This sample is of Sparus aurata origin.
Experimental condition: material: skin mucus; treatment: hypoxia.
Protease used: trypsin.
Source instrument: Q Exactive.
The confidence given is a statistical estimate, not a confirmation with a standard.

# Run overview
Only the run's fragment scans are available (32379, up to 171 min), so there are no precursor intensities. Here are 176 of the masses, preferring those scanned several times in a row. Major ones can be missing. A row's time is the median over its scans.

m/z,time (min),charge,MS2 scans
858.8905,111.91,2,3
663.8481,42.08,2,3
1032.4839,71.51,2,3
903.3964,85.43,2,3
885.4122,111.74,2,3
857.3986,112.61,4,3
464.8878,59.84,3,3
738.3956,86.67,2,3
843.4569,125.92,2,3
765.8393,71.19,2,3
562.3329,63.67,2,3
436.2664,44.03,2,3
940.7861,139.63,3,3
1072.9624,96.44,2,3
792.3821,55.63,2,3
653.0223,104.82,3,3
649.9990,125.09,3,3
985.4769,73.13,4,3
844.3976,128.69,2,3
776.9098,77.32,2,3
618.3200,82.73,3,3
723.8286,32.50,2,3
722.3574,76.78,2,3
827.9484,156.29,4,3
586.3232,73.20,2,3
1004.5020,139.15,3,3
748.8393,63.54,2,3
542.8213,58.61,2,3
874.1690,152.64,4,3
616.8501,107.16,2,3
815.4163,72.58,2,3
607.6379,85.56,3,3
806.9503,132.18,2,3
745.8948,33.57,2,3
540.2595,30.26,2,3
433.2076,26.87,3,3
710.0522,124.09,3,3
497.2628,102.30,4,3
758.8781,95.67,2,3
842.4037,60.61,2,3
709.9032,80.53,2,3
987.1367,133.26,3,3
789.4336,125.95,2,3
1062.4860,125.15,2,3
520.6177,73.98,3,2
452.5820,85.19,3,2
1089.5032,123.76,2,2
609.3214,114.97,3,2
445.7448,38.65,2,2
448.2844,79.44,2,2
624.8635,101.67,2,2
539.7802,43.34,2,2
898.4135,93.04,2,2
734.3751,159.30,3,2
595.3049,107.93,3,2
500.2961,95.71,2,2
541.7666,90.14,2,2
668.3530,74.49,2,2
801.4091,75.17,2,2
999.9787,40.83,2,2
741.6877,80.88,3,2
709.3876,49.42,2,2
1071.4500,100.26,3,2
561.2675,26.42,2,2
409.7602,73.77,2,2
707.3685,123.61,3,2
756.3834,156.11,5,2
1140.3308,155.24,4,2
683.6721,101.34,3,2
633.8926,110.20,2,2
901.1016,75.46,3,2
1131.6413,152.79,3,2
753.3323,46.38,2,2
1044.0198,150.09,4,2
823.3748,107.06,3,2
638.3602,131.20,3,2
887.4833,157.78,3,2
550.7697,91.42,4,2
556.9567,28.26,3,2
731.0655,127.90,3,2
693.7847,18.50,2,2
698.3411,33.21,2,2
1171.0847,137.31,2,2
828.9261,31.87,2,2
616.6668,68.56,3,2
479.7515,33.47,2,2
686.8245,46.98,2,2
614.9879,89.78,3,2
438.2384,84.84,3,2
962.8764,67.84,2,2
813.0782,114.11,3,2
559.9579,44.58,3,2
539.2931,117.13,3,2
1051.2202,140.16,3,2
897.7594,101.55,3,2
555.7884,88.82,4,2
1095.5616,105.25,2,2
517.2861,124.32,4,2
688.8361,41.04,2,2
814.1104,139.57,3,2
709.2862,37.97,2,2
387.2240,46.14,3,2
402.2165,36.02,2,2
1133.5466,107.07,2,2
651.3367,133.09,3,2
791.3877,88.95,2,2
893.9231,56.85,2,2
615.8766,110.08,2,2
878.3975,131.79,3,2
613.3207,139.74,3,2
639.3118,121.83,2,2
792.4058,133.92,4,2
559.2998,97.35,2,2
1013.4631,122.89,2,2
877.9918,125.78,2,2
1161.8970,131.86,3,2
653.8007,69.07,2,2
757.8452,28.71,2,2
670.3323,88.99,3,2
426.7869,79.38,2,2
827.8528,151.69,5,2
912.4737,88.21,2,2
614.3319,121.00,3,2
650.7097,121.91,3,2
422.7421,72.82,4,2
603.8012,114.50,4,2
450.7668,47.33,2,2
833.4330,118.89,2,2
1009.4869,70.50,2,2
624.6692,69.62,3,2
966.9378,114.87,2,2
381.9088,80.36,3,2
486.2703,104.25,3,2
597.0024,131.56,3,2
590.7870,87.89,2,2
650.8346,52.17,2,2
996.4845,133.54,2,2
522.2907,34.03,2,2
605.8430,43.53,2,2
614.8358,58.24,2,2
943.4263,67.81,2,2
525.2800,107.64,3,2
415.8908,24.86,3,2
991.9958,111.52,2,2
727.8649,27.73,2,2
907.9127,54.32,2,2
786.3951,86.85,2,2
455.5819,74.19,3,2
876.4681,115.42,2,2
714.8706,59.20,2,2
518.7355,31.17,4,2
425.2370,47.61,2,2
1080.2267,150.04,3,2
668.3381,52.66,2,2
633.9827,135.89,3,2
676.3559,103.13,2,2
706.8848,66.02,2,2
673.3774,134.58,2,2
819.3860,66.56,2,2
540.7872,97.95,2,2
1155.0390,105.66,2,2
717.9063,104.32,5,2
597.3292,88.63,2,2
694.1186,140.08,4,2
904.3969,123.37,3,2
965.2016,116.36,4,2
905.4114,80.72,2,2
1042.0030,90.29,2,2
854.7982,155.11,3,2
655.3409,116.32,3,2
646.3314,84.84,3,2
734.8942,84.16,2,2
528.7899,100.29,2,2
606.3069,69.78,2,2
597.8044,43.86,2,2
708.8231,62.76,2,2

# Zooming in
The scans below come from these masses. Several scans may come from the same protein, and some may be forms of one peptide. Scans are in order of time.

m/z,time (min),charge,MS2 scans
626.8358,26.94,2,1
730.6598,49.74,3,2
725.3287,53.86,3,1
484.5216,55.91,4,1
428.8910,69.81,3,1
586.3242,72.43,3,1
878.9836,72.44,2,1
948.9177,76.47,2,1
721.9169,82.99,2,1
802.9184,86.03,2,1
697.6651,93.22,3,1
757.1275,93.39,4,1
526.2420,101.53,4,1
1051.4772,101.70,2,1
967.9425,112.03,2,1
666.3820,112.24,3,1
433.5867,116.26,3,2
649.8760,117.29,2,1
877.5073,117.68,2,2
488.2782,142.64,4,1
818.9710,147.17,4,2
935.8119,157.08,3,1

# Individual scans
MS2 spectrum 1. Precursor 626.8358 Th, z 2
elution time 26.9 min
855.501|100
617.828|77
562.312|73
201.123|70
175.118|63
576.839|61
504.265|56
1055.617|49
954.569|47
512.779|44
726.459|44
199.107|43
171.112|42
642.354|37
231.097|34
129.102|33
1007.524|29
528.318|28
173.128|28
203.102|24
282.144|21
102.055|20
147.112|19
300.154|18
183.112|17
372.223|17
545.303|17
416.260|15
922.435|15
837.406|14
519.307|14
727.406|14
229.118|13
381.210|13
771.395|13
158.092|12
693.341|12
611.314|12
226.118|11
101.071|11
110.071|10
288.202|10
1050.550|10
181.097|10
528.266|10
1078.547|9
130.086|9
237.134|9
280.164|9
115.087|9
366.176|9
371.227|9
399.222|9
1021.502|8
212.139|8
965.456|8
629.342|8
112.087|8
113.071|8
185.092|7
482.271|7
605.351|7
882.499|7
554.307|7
Annotated peaks: 175.118 [y1] | 288.202 [y2] | 416.260 [y3] | 545.303 [y4] | 642.354 [y5] | 771.395 [y6] | 512.779 [y8++] | 562.312 [y9++] | 229.118 [b2] | 482.271 [b4] | 611.314 [b5] | 837.406 [b7] | 1078.547 [b9] | 158.092 [y1-NH3] | 1007.524 [y8-NH3] | 504.265 [y8-NH3++] | 102.055 [a1] | 201.123 [a2] | 1050.550 [a9] | 617.828 [prec-H2O++] | 101.071 [imm. Q] | 112.087 [imm. R-NH3]
Candidates, best first:
1. EVPREPEQLR | firm
Protein: Heterogeneous nuclear ribonucleoprotein A1b (HNRNPA1L2, A0A671X7L2)
Looks chimeric with: TPTVEVVRPQK, charge 2, m/z 627.36; its peaks: 147.112 [y1] | 199.107 [b2] | 300.154 [b3] | 372.223 [y3] | 399.222 [b4] | 528.266 [b5] | 726.459 [y6] | 855.501 [y7] | 882.499 [b8] | 954.569 [y8] | 1055.617 [y9]

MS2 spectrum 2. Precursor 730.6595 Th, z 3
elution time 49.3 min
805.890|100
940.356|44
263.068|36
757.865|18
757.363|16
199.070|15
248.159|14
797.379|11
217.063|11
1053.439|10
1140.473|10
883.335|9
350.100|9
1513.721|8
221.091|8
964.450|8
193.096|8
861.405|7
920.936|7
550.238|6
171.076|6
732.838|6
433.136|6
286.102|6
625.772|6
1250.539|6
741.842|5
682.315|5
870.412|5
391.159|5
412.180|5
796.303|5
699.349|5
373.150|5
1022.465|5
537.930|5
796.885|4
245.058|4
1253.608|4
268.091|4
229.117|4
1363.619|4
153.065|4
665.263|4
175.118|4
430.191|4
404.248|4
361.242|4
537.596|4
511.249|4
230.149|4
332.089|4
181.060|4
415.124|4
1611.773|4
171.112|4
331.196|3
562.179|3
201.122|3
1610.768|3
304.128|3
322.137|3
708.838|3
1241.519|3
Annotated peaks: 248.159 [y2] | 361.242 [y3] | 1253.608 [y10] | 708.838 [y11++] | 1513.721 [y12] | 757.363 [y12++] | 1610.768 [y13] | 805.890 [y13++] | 870.412 [y14++] | 920.936 [y15++] | 964.450 [y16++] | 263.068 [b2] | 350.100 [b3] | 230.149 [y2-H2O] | 796.885 [y13-H2O++] | 797.379 [y13-NH3++] | 861.405 [y14-H2O++] | 199.070 [b2-CH4SO] | 245.058 [b2-H2O] | 286.102 [b3-CH4SO] | 332.089 [b3-H2O] | 433.136 [b4-H2O] | 562.179 [b5-H2O] | 757.865 [y12++ 13C] | 1611.773 [y13 13C]
Candidates, best first:
1. M[Oxidation]DSTEPPYSENRYNEITK | firm
Protein: Elongation factor 1-alpha (LOC115578801, A0A671YTW0)

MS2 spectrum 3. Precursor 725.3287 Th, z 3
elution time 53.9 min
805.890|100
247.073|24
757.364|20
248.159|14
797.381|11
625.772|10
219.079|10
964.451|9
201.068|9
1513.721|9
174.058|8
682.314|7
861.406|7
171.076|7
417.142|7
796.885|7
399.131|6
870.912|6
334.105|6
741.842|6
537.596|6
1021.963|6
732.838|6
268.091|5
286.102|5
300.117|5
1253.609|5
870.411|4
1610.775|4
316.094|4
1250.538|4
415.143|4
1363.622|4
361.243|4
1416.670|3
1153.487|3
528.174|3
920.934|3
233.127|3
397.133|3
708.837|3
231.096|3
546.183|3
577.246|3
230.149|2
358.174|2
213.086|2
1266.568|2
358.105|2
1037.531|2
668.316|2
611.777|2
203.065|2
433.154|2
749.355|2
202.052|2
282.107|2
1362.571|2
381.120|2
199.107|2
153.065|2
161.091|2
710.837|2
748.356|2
Compared with scan 2, the neutral mass is about 15.99 Da lighter. The peaks in common include that scan's y11++, y12, y12++, y13, y13++, y14++, y15++ and y16++. Moved by the same mass: scan 2's b2 to 247.073, b3 to 334.105.
Annotated peaks: 248.159 [y2] | 361.243 [y3] | 1037.531 [y8] | 1253.609 [y10] | 1416.670 [y11] | 708.837 [y11++] | 1513.721 [y12] | 757.364 [y12++] | 1610.775 [y13] | 805.890 [y13++] | 870.411 [y14++] | 920.934 [y15++] | 964.451 [y16++] | 1021.963 [y17++] | 247.073 [b2] | 334.105 [b3] | 230.149 [y2-H2O] | 748.356 [y12-H2O++] | 796.885 [y13-H2O++] | 797.381 [y13-NH3++] | 861.406 [y14-H2O++] | 316.094 [b3-H2O] | 417.142 [b4-H2O] | 546.183 [b5-H2O] | 219.079 [a2] | 203.065 [int DS] | 213.086 [int TE-H2O] | 231.096 [int TE] | 358.174 [int PPY] | 433.154 [int DSTE] | 870.912 [y14++ 13C]
Candidates, best first:
1. MDSTEPPYSENRYNEITK | firm
Protein: Elongation factor 1-alpha (LOC115578801, A0A671YTW0)

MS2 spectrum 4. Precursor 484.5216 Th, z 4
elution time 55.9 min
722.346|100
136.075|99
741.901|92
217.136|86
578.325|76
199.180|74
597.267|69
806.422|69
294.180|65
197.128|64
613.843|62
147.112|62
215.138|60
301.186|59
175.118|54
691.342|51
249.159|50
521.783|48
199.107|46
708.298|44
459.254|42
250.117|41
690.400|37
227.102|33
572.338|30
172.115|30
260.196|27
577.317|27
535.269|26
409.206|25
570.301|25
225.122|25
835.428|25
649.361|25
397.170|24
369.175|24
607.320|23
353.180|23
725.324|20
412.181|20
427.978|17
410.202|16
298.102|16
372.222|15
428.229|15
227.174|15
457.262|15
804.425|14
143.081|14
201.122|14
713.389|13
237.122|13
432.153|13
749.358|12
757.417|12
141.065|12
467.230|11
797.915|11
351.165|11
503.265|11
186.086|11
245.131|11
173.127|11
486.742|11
Annotated peaks: 175.118 [y1] | 757.417 [y6] | 457.262 [y7++] | 521.783 [y8++] | 578.325 [y9++] | 613.843 [y10++] | 649.361 [y11++] | 713.389 [y13++] | 741.901 [y14++] | 806.422 [y15++] | 570.301 [y16+++] | 427.978 [y16++++] | 227.174 [b2] | 797.915 [y15-NH3++] | 199.180 [a2] | 186.086 [int GGA] | 412.181 [int PEGGA] | 428.229 [y16++++ 13C]
Candidates, best first:
1. LIPEGGAAALERPEEVKR | firm
Protein: 2-oxoglutarate dehydrogenase complex component E1 (OGDH, A0A671TLQ0)

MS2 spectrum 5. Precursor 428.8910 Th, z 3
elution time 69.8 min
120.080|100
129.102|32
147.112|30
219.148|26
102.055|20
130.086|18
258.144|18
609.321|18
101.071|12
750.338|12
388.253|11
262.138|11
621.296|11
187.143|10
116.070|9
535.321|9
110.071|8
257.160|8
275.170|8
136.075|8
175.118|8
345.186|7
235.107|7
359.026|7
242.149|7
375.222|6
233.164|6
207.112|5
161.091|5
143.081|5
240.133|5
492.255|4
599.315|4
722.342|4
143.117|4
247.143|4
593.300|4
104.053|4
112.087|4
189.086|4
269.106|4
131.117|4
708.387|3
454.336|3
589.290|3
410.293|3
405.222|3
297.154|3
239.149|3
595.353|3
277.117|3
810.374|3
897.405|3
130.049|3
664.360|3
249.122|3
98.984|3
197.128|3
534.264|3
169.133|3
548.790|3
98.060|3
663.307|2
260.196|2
Annotated peaks: 147.112 [y1] | 275.170 [y2] | 388.253 [y3] | 535.321 [y4] | 664.360 [y5] | 548.790 [y8++] | 599.315 [y9++] | 189.086 [b2] | 345.186 [b3] | 492.255 [b4] | 621.296 [b5] | 750.338 [b6] | 897.405 [b7] | 129.102 [y1-H2O] | 130.086 [y1-NH3] | 257.160 [y2-H2O] | 258.144 [y2-NH3] | 161.091 [a2] | 593.300 [a5] | 722.342 [a6] | 242.149 [int LQ] | 249.122 [int FE-CO] | 277.117 [int FE] | 405.222 [int TRF] | 534.264 [int TRFE] | 101.071 [imm. Q] | 102.055 [imm. E] | 112.087 [imm. R-NH3] | 120.080 [imm. F]
Candidates, best first:
1. STRFEEFLQK | firm
Protein: 2-oxoglutarate dehydrogenase complex component E1 (OGDH, A0A671TLQ0)

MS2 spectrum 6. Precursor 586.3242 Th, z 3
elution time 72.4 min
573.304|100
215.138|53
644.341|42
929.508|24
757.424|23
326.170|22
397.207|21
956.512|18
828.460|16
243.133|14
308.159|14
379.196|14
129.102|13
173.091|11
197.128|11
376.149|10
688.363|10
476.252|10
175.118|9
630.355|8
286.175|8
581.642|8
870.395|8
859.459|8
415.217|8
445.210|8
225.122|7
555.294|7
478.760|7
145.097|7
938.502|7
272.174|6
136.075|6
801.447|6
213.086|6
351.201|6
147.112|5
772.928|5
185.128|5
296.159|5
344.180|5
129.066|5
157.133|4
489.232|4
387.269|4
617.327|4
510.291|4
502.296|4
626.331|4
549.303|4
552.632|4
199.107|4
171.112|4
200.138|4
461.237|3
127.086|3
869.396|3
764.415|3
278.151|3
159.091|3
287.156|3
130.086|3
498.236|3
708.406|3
Annotated peaks: 175.118 [y1] | 387.269 [y3] | 502.296 [y4] | 630.355 [y5] | 859.459 [y7] | 956.512 [y8] | 478.760 [y8++] | 185.128 [b2] | 688.363 [b6] | 801.447 [b7] | 938.502 [y8-H2O] | 197.128 [b4-NH3++] | 157.133 [a2] | 136.075 [imm. Y]
Candidates, best first:
1. IAKPDYIPTQQDVLR | firm
Protein: a variant or close relative of Adenylate cyclase-inhibiting G alpha protein (LOC115586757, A0A671XR47)

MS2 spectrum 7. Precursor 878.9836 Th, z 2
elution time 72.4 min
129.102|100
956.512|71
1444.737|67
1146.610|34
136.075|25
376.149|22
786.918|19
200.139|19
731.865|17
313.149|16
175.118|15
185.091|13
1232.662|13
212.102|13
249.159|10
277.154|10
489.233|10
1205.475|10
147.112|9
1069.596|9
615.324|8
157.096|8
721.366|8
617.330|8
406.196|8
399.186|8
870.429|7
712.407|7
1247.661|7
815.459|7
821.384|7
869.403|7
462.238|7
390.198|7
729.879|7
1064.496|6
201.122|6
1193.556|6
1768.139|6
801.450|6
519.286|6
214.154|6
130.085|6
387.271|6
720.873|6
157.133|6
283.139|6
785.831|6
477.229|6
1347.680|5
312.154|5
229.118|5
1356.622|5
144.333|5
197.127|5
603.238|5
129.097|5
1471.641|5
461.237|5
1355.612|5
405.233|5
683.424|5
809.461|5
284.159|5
The same neutral mass as scan 6, in a different charge state and at about the same time. The peaks in common include scan 6's b7, y1, y3 and y8.
Annotated peaks: 175.118 [y1] | 387.271 [y3] | 956.512 [y8] | 1069.596 [y9] | 1232.662 [y10] | 1347.680 [y11] | 1444.737 [y12] | 786.918 [y13++] | 801.450 [b7] | 157.133 [a2] | 376.149 [int PDY] | 489.233 [int PDYI] | 136.075 [imm. Y]
Candidates, best first:
1. IAKPDYIPTQQDVLR | firm
Protein: a variant or close relative of Adenylate cyclase-inhibiting G alpha protein (LOC115586757, A0A671XR47)
Looks chimeric with: SPVDYNTSAGVWSQDK, charge 2, m/z 877.40; its peaks: 147.112 [y1] | 185.091 [b2] | 284.159 [b3] | 390.198 [y3] | 399.186 [b4] | 477.229 [y4] | 1355.612 [y12]

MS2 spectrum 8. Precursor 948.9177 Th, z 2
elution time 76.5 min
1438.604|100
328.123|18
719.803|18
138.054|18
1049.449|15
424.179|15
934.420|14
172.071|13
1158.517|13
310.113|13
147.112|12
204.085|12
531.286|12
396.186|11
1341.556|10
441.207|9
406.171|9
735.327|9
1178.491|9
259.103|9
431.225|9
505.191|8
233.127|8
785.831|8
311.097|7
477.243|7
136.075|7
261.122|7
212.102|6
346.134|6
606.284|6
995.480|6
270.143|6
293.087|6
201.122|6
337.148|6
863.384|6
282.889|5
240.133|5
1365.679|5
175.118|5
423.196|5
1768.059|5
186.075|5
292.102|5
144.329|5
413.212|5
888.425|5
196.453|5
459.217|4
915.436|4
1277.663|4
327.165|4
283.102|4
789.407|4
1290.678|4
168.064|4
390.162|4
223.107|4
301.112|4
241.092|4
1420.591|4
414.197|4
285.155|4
Annotated peaks: 147.112 [y1] | 477.243 [y4] | 606.284 [y5] | 735.327 [y6] | 863.384 [y7] | 934.420 [y8] | 1049.449 [y9] | 1178.491 [y10] | 1341.556 [y11] | 1438.604 [y12] | 719.803 [y12++] | 172.071 [b2] | 259.103 [b3] | 346.134 [b4] | 459.217 [b5] | 1420.591 [b13] | 241.092 [b3-H2O] | 328.123 [b4-H2O] | 441.207 [b5-H2O] | 431.225 [a5] | 201.122 [int SL] | 233.127 [int PY-CO] | 261.122 [int PY] | 390.162 [int PYE] | 505.191 [int PYED] | 136.075 [imm. Y]
Candidates, best first:
1. GNSSLPYEDAQEESGWK | firm
Protein: Transmembrane 9 superfamily member (tm9sf5, A0A671UV79)

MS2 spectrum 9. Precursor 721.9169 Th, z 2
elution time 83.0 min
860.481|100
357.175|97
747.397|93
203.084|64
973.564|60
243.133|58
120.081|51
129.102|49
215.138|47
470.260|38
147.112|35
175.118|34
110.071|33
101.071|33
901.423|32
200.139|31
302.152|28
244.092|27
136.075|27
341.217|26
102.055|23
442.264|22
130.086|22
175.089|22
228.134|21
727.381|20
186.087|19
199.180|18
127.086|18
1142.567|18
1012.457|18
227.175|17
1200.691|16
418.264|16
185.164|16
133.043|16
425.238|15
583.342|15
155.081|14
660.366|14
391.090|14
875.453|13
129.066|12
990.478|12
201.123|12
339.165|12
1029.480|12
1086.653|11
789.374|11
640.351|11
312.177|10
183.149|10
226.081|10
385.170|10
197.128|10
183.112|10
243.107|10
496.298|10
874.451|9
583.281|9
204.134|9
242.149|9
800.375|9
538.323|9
Annotated peaks: 147.112 [y1] | 418.264 [y4] | 660.366 [y6] | 747.397 [y7] | 860.481 [y8] | 973.564 [y9] | 1086.653 [y10] | 1200.691 [y11] | 243.133 [b2] | 357.175 [b3] | 470.260 [b4] | 583.342 [b5] | 129.102 [y1-H2O] | 130.086 [y1-NH3] | 339.165 [b3-H2O] | 215.138 [a2] | 442.264 [a4] | 183.112 [int IS-H2O] | 186.087 [int QG] | 199.180 [int LL-CO] | 200.139 [int NL-CO] | 201.123 [int IS] | 226.081 [int EN-H2O] | 227.175 [int LL] | 228.134 [int NL] | 243.107 [int NQ] | 244.092 [int EN] | 341.217 [int NLL] | 101.071 [imm. Q] | 102.055 [imm. E]
Candidates, best first:
1. IENLLISNQGTIK | firm
Protein: Cyclin-G-associated kinase (GAK, A0A671WF67)

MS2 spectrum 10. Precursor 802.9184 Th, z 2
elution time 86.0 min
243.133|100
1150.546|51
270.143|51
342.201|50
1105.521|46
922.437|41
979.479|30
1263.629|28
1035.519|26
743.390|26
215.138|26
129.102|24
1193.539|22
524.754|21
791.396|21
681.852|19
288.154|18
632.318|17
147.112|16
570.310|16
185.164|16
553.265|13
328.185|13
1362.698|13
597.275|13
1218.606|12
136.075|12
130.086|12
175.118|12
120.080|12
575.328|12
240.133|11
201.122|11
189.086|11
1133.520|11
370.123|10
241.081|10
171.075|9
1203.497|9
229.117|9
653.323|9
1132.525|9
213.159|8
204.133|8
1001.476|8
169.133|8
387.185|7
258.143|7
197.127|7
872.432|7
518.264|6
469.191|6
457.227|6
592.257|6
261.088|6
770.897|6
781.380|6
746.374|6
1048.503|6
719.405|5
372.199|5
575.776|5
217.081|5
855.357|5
Annotated peaks: 147.112 [y1] | 204.133 [y2] | 575.328 [y5] | 791.396 [y7] | 922.437 [y8] | 1035.519 [y9] | 518.264 [y9++] | 1150.546 [y10] | 575.776 [y10++] | 1263.629 [y11] | 632.318 [y11++] | 1362.698 [y12] | 681.852 [y12++] | 746.374 [y13++] | 243.133 [b2] | 342.201 [b3] | 570.310 [b5] | 129.102 [y1-H2O] | 130.086 [y1-NH3] | 288.154 [y3-NH3] | 1133.520 [y10-NH3] | 215.138 [a2] | 185.164 [int VI-CO] | 189.086 [int TD-CO] | 201.122 [int EV-CO] | 213.159 [int VI] | 217.081 [int TD] | 229.117 [int EV] | 328.185 [int VID] | 372.199 [int RNT] | 457.227 [int EVID]
Candidates, best first:
1. IEVIDIMTDRNTGK | firm
Protein: Heterogeneous nuclear ribonucleoprotein A1b (HNRNPA1L2, A0A671X7L2)

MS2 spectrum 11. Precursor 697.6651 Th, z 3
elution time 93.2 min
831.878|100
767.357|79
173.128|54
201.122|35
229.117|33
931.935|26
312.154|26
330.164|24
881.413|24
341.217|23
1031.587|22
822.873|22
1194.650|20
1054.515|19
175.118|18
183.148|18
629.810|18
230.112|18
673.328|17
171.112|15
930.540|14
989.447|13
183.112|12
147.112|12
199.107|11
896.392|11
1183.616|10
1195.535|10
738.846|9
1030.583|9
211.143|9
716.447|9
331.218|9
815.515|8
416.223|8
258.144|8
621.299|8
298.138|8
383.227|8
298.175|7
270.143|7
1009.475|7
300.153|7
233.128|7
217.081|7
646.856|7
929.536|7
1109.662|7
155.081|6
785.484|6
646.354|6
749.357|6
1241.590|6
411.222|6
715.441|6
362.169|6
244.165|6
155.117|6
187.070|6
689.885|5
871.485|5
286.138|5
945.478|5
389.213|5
Annotated peaks: 175.118 [y1] | 331.218 [y2] | 629.810 [y10++] | 673.328 [y11++] | 738.846 [y12++] | 767.357 [y13++] | 831.878 [y14++] | 881.413 [y15++] | 931.935 [y16++] | 989.447 [y17++] | 229.117 [b2] | 330.164 [b3] | 1241.590 [y10-NH3] | 621.299 [y10-NH3++] | 822.873 [y14-H2O++] | 312.154 [b3-H2O] | 411.222 [b4-H2O] | 201.122 [a2] | 183.148 [int PL-CO] | 187.070 [int EG] | 211.143 [int PL] | 217.081 [int DT] | 286.138 [int VEG] | 298.175 [int SPL]
Candidates, best first:
1. LDTVEGMSPLAQMEEERR | firm
Protein: Septin (SEPTIN7, A0A671WQN1)

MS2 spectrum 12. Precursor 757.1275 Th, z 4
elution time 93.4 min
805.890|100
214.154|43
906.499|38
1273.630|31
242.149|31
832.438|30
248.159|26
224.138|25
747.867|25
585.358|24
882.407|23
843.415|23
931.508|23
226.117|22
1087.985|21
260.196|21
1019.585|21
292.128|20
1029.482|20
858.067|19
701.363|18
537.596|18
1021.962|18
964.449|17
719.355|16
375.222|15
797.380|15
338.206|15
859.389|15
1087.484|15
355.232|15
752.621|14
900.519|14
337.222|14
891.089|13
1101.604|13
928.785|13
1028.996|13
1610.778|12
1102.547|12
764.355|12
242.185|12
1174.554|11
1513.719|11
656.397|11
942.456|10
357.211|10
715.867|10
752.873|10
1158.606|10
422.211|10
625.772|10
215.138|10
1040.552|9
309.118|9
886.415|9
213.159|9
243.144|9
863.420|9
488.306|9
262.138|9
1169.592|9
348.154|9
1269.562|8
Against scan 3, this peptide measures about 851.52 Da heavier. Recurring here: that scan's y2, y12, y13, y13++, y16++ and y17++.
Annotated peaks: 248.159 [y2] | 1513.719 [y12] | 1610.778 [y13] | 805.890 [y13++] | 537.596 [y13+++] | 964.449 [y16++] | 1021.962 [y17++] | 1087.484 [y18++] | 858.067 [y22+++] | 891.089 [y23+++] | 928.785 [y24+++] | 242.149 [b2] | 355.232 [b3] | 797.380 [y13-NH3++] | 224.138 [b2-H2O] | 337.222 [b3-H2O] | 338.206 [b3-NH3] | 214.154 [a2] | 752.621 [prec-H2O++++] | 752.873 [prec-NH3++++] | 348.154 [int PYS] | 1087.985 [y18++ 13C]
Candidates, best first:
1. QLIVGVNKMDSTEPPYSENRYNEITK | good
Protein: Elongation factor 1-alpha (LOC115578801, A0A671YTW0)

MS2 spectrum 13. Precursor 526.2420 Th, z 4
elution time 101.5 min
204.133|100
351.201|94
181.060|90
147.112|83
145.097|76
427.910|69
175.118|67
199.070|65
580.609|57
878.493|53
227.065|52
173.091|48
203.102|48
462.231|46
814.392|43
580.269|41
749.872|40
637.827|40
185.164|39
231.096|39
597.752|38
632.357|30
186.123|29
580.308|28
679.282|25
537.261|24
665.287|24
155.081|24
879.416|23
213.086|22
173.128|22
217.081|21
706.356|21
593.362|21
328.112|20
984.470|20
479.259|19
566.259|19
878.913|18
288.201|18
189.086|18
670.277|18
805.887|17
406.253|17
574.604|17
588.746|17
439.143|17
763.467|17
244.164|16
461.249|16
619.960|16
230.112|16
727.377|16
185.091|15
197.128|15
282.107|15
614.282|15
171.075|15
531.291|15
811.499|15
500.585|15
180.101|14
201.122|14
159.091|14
Annotated peaks: 147.112 [y1] | 204.133 [y2] | 351.201 [y3] | 479.259 [y4] | 580.308 [y5] | 727.377 [y6] | 637.827 [y10++] | 706.356 [y11++] | 749.872 [y12++] | 814.392 [y13++] | 878.913 [y14++] | 619.960 [y15+++] | 186.123 [y2-H2O] | 461.249 [y4-H2O] | 462.231 [y4-NH3] | 805.887 [y13-NH3++] | 227.065 [b2-H2O] | 328.112 [b3-H2O] | 597.752 [b10-H2O++] | 679.282 [b11-H2O++] | 217.081 [a2] | 879.416 [y14++ 13C]
Candidates, best first:
1. EDTEESHLRDYFTQFGK | firm
Protein: Heterogeneous nuclear ribonucleoprotein A1b (HNRNPA1L2, A0A671X7L2)

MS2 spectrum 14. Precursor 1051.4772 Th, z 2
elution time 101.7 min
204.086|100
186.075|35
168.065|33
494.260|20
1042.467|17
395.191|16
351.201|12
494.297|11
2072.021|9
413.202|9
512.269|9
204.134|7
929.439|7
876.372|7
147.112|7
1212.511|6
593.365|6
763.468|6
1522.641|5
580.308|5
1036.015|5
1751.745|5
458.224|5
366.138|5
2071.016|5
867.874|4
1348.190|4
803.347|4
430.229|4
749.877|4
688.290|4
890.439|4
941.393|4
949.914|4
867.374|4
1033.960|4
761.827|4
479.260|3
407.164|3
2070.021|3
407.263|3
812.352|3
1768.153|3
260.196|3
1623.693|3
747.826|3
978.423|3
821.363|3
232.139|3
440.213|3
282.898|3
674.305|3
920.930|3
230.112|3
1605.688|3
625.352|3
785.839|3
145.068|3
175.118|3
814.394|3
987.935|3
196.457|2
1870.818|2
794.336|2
The same neutral mass as scan 13, in a different charge state and at about the same time. The peaks in common include scan 13's y1, y2, y3, y4, y5, y12++ and y13++.
Annotated peaks: 147.112 [y1] | 204.134 [y2] | 351.201 [y3] | 479.260 [y4] | 580.308 [y5] | 890.439 [y7] | 749.877 [y12++] | 814.394 [y13++] | 929.439 [y15++] | 1212.511 [b10] | 688.290 [b11++] | 1522.641 [b12] | 761.827 [b12++] | 1623.693 [b13] | 812.352 [b13++] | 1751.745 [b14] | 876.372 [b14++] | 949.914 [b15++] | 978.423 [b16++] | 920.930 [y15-NH3++] | 1605.688 [b13-H2O] | 803.347 [b13-H2O++] | 867.374 [b14-H2O++] | 1042.467 [prec-H2O++] | 867.874 [b14-H2O++ 13C]
Candidates, best first:
1. EDTEESHLRDYFTQFGK | firm
Protein: Heterogeneous nuclear ribonucleoprotein A1b (HNRNPA1L2, A0A671X7L2)

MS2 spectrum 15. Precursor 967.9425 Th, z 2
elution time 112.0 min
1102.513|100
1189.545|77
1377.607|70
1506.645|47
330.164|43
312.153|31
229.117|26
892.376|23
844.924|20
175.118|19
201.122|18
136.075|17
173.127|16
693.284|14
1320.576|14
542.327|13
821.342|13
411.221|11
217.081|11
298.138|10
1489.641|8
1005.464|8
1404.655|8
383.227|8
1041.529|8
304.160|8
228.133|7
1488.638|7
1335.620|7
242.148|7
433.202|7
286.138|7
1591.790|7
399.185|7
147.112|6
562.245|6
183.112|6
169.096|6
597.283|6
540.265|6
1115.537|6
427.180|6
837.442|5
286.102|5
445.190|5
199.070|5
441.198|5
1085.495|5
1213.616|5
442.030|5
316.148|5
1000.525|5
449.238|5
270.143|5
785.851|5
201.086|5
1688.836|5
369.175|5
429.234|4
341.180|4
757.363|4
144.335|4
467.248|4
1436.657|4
Compared with scan 11, the neutral mass is about 156.10 Da lighter. Shared peaks include that scan's b2, b3 and y1.
Annotated peaks: 175.118 [y1] | 304.160 [y2] | 433.202 [y3] | 562.245 [y4] | 693.284 [y5] | 821.342 [y6] | 892.376 [y7] | 1005.464 [y8] | 1102.513 [y9] | 1189.545 [y10] | 1320.576 [y11] | 1377.607 [y12] | 1506.645 [y13] | 229.117 [b2] | 330.164 [b3] | 429.234 [b4] | 1085.495 [y9-NH3] | 1488.638 [y13-H2O] | 312.153 [b3-H2O] | 411.221 [b4-H2O] | 540.265 [b5-H2O] | 597.283 [b6-H2O] | 201.122 [a2] | 199.070 [int DT-H2O] | 217.081 [int DT] | 286.138 [int VEG] | 298.138 [int DTV-H2O] | 316.148 [int DTV] | 445.190 [int DTVE] | 1489.641 [y13-H2O 13C]
Candidates, best first:
1. LDTVEGMSPLAQMEEER | firm
Protein: Septin (SEPTIN7, A0A671WQN1)

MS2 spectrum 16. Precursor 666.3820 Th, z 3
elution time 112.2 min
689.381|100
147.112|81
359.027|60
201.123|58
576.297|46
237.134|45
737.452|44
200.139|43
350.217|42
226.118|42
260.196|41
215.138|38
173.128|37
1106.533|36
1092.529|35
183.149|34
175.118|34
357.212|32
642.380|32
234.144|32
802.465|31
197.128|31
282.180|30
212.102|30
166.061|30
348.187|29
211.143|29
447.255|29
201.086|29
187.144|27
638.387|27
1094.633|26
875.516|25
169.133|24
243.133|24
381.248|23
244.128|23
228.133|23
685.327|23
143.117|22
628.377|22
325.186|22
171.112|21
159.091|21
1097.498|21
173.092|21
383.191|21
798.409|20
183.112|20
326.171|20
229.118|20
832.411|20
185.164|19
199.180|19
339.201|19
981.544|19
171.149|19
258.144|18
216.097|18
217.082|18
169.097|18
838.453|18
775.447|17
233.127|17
Annotated peaks: 147.112 [y1] | 234.144 [y2] | 348.187 [y3] | 447.255 [y4] | 576.297 [y5] | 689.381 [y6] | 802.465 [y7] | 244.128 [b2] | 357.212 [b3] | 638.387 [b6] | 737.452 [b7] | 226.118 [b2-H2O] | 339.201 [b3-H2O] | 282.180 [int PLA] | 381.248 [int PLAV]
Candidates, best first:
1. DKLPLAVVGSNTIIEVNSK | firm
Protein: Septin (SEPTIN7, A0A671WQN1)

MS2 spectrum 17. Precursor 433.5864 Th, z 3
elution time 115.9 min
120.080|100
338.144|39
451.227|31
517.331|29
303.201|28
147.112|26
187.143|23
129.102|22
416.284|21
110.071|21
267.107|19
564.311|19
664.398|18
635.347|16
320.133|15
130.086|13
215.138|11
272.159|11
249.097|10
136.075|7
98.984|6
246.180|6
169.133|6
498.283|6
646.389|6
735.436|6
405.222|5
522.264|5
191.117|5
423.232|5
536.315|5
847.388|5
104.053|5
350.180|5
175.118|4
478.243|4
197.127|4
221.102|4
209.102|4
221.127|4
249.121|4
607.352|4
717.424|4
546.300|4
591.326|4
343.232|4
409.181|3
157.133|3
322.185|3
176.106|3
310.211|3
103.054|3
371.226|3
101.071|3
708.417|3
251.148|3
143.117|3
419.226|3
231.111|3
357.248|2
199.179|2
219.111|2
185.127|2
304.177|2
Annotated peaks: 147.112 [y1] | 246.180 [y2] | 303.201 [y3] | 416.284 [y4] | 517.331 [y5] | 664.398 [y6] | 735.436 [y7] | 267.107 [b2] | 338.144 [b3] | 451.227 [b4] | 564.311 [b5] | 635.347 [b6] | 129.102 [y1-H2O] | 130.086 [y1-NH3] | 646.389 [y6-H2O] | 717.424 [y7-H2O] | 249.097 [b2-H2O] | 320.133 [b3-H2O] | 546.300 [b5-H2O] | 423.232 [a4] | 536.315 [a5] | 607.352 [a6] | 157.133 [int AL-CO] | 185.127 [int AL] | 187.143 [int TL-CO] | 191.117 [int AF-CO] | 197.127 [int TL-H2O] | 209.102 [int HA] | 215.138 [int TL] | 219.111 [int AF] | 221.127 [int FT-CO] | 231.111 [int FT-H2O] | 249.121 [int FT] | 272.159 [int TLG] | 322.185 [int HAL] | 371.226 [int TLGV] | 419.226 [int FTLG] | 110.071 [imm. H] | 120.080 [imm. F]
Candidates, best first:
1. EHALLAFTLGVK | firm
Protein: Elongation factor 1-alpha (LOC115578801, A0A671YTW0)

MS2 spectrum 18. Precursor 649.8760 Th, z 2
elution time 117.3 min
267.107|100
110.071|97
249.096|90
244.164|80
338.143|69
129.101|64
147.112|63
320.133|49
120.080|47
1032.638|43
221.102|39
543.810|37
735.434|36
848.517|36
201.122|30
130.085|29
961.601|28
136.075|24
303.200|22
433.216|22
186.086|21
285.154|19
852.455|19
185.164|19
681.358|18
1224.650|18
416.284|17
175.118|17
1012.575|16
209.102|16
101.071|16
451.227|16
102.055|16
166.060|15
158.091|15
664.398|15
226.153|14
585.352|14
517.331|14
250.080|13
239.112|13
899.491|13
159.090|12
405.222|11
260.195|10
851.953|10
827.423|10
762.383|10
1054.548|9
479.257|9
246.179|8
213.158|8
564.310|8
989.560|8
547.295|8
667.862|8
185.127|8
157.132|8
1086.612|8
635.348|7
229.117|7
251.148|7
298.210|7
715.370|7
The same neutral mass as scan 17, at another charge. Recurring here: scan 17's b6, y1, y2, y3, y4, y5, y6 and y7.
Annotated peaks: 147.112 [y1] | 246.179 [y2] | 303.200 [y3] | 416.284 [y4] | 517.331 [y5] | 664.398 [y6] | 735.434 [y7] | 848.517 [y8] | 961.601 [y9] | 1032.638 [y10] | 585.352 [y11++] | 267.107 [b2] | 338.143 [b3] | 451.227 [b4] | 564.310 [b5] | 635.348 [b6] | 129.101 [y1-H2O] | 130.085 [y1-NH3] | 249.096 [b2-H2O] | 320.133 [b3-H2O] | 433.216 [b4-H2O] | 102.055 [a1] | 239.112 [a2] | 157.132 [int AL-CO] | 185.127 [int AL] | 209.102 [int HA] | 298.210 [int ALL] | 110.071 [imm. H] | 120.080 [imm. F]
Candidates, best first:
1. EHALLAFTLGVK | firm
Protein: Elongation factor 1-alpha (LOC115578801, A0A671YTW0)

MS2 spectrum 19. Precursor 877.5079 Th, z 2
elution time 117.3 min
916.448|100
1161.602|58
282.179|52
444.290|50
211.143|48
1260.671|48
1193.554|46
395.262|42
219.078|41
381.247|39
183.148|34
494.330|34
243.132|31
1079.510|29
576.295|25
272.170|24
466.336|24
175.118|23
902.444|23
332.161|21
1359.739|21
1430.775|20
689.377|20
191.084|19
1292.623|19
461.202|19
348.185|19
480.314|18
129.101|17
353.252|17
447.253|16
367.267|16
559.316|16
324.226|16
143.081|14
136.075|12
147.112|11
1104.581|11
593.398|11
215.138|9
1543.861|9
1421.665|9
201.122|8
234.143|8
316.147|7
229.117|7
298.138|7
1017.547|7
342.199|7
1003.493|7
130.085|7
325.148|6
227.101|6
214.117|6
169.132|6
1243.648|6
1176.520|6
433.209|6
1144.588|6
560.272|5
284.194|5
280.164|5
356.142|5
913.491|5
Relative to scan 16, this peptide measures about 243.12 Da lighter. The peaks in common include scan 16's y1, y2, y3, y4, y5 and y6. Shifted by that mass: that scan's b6 to 395.262 (b4 here), b7 to 494.330 (b5 here).
Annotated peaks: 147.112 [y1] | 234.143 [y2] | 348.185 [y3] | 447.253 [y4] | 576.295 [y5] | 689.377 [y6] | 1017.547 [y9] | 1104.581 [y10] | 1161.602 [y11] | 1260.671 [y12] | 1359.739 [y13] | 1430.775 [y14] | 1543.861 [y15] | 211.143 [b2] | 324.226 [b3] | 395.262 [b4] | 494.330 [b5] | 593.398 [b6] | 129.101 [y1-H2O] | 130.085 [y1-NH3] | 1243.648 [y12-NH3] | 183.148 [a2] | 367.267 [a4] | 466.336 [a5] | 282.179 [int PLA] | 284.194 [int LAV] | 342.199 [int IEV] | 381.247 [int PLAV] | 480.314 [int PLAVV]
Candidates, best first:
1. LPLAVVGSNTIIEVNSK | firm
Protein: Septin (SEPTIN7, A0A671WQN1)

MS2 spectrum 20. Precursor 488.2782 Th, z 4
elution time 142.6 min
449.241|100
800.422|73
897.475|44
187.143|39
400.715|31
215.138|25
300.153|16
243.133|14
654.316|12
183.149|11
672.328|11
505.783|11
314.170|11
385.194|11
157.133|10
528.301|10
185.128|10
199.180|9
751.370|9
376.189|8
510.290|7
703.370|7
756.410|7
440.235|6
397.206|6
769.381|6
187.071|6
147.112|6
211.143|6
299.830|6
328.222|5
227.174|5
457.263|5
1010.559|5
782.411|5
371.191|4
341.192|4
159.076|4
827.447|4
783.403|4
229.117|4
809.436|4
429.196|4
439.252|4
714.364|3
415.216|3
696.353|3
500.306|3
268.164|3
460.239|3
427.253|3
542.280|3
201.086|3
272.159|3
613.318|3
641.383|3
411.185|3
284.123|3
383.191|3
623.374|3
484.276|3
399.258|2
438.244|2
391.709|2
Annotated peaks: 147.112 [y1] | 460.239 [y4] | 703.370 [y6] | 800.422 [y7] | 400.715 [y7++] | 897.475 [y8] | 449.241 [y8++] | 299.830 [y8+++] | 1010.559 [y9] | 505.783 [y9++] | 215.138 [b2] | 328.222 [b3] | 457.263 [b4] | 528.301 [b5] | 641.383 [b6] | 756.410 [b7] | 827.447 [b8] | 782.411 [y7-H2O] | 783.403 [y7-NH3] | 391.709 [y7-H2O++] | 440.235 [y8-H2O++] | 439.252 [b4-H2O] | 510.290 [b5-H2O] | 623.374 [b6-H2O] | 809.436 [b8-H2O] | 187.143 [a2] | 500.306 [a5] | 157.133 [int AL-CO] | 159.076 [int DA-CO] | 183.149 [int LP-CO] | 185.128 [int AL] | 187.071 [int DA] | 199.180 [int LL-CO] | 201.086 [int EA] | 211.143 [int LP] | 227.174 [int LL] | 229.117 [int LD] | 243.133 [int LE] | 300.153 [int ALD] | 314.170 [int LEA] | 341.192 [int PSR] | 371.191 [int ALDA] | 427.253 [int LLEA] | 429.196 [int EALD] | 438.244 [int PPSR] | 654.316 [int PSRPTD]
Candidates, best first:
1. TLLEALDAILPPSRPTDK | firm
Protein: Elongation factor 1-alpha (LOC115578801, A0A671YTW0)

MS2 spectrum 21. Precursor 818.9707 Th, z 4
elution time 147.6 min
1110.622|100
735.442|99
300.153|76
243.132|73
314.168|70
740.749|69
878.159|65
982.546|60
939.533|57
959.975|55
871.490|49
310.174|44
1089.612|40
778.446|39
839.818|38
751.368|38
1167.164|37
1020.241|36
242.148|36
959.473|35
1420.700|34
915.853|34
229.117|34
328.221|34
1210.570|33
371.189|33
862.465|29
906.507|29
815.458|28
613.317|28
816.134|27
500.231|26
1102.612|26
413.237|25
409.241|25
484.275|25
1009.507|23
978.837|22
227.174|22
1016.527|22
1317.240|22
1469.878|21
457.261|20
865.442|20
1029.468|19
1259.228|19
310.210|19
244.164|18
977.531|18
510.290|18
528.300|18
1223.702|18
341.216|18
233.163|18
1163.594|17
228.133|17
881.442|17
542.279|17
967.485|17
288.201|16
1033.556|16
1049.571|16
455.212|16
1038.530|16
Against scan 20, the neutral mass is about 1322.77 Da heavier. Recurring here: scan 20's b3, b4 and b5. Shifted by that mass, divided by the ion's charge: scan 20's y1 to 1469.878 (y12 here), y8++ to 1110.622 (y19++ here), y8+++ to 740.749 (y19+++ here), y9++ to 1167.164 (y20++ here).
Annotated peaks: 310.174 [y2] | 409.241 [y3] | 862.465 [y7] | 1469.878 [y12] | 735.442 [y12++] | 1110.622 [y19++] | 740.749 [y19+++] | 1167.164 [y20++] | 778.446 [y20+++] | 1223.702 [y21++] | 816.134 [y21+++] | 1259.228 [y22++] | 839.818 [y22+++] | 878.159 [y23+++] | 915.853 [y24+++] | 939.533 [y25+++] | 982.546 [y26+++] | 1020.241 [y27+++] | 328.221 [b3] | 457.261 [b4] | 528.300 [b5] | 310.210 [b3-H2O] | 510.290 [b5-H2O] | 227.174 [int LL] | 229.117 [int LD] | 242.148 [int LQ] | 243.132 [int LE] | 300.153 [int ALD] | 314.168 [int LEA] | 371.189 [int ALDA] | 413.237 [int LDAI]
Candidates, best first:
1. TLLEALDAILPPSRPTDKPLRLPLQDVYK | good
Protein: Elongation factor 1-alpha (LOC115578801, A0A671YTW0)

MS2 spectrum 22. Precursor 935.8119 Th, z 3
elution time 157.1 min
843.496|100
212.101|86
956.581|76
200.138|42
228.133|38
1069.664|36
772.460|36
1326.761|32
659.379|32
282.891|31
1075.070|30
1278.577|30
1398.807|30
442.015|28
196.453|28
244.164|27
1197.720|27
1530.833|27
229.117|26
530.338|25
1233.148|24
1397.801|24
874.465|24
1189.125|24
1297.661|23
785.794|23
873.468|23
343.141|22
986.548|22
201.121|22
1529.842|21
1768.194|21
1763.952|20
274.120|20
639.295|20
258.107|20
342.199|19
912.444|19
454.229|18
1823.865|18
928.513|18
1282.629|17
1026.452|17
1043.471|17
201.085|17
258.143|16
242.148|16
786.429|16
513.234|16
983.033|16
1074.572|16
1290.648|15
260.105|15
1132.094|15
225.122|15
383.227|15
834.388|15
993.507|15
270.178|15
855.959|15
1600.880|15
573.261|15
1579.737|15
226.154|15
Annotated peaks: none
Candidates, best first: no reliable match

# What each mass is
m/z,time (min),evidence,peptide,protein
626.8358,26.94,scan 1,EVPREPEQLR,HNRNPA1L2
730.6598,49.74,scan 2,M[Oxidation]DSTEPPYSENRYNEITK,Elongation factor 1-alpha (A0A671YTW0)
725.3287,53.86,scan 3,MDSTEPPYSENRYNEITK,Elongation factor 1-alpha (A0A671YTW0)
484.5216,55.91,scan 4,LIPEGGAAALERPEEVKR,OGDH
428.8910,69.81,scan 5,STRFEEFLQK,OGDH
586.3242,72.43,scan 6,IAKPDYIPTQQDVLR,a variant or close relative of Adenylate cyclase-inhibiting G alpha protein (A0A671XR47)
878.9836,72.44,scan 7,IAKPDYIPTQQDVLR,a variant or close relative of Adenylate cyclase-inhibiting G alpha protein (A0A671XR47)
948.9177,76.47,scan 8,GNSSLPYEDAQEESGWK,tm9sf5
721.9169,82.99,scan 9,IENLLISNQGTIK,GAK
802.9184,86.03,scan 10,IEVIDIMTDRNTGK,HNRNPA1L2
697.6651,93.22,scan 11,LDTVEGMSPLAQMEEERR,SEPTIN7
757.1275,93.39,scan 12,QLIVGVNKMDSTEPPYSENRYNEITK,Elongation factor 1-alpha (A0A671YTW0)
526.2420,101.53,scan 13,EDTEESHLRDYFTQFGK,HNRNPA1L2
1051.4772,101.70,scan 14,EDTEESHLRDYFTQFGK,HNRNPA1L2
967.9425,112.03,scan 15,LDTVEGMSPLAQMEEER,SEPTIN7
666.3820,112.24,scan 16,DKLPLAVVGSNTIIEVNSK,SEPTIN7
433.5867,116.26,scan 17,EHALLAFTLGVK,Elongation factor 1-alpha (A0A671YTW0)
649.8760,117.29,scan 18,EHALLAFTLGVK,Elongation factor 1-alpha (A0A671YTW0)
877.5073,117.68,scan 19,LPLAVVGSNTIIEVNSK,SEPTIN7
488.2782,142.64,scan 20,TLLEALDAILPPSRPTDK,Elongation factor 1-alpha (A0A671YTW0)
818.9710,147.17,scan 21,TLLEALDAILPPSRPTDKPLRLPLQDVYK,Elongation factor 1-alpha (A0A671YTW0)
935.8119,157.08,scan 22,unknown,-

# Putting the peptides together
- Scans 1, 10, 13 and 14: 3 peptides of Heterogeneous nuclear ribonucleoprotein A1b (HNRNPA1L2, A0A671X7L2). These scans cover residues 4-13 and 113-143 of its 344 residues.
- Scans 2, 3, 12, 17, 18, 20 and 21: 5 peptides of Elongation factor 1-alpha (LOC115578801, A0A671YTW0). These scans cover residues 135-172 and 227-255 of its 462 residues.
- Scans 4 and 5: 2 peptides of 2-oxoglutarate dehydrogenase complex component E1 (OGDH, A0A671TLQ0). These scans cover residues 292-301 and 914-931 of its 1054 residues.
- Scans 11, 15, 16 and 19: 4 peptides of Septin (SEPTIN7, A0A671WQN1). These scans cover residues 227-245 and 320-337 of its 431 residues.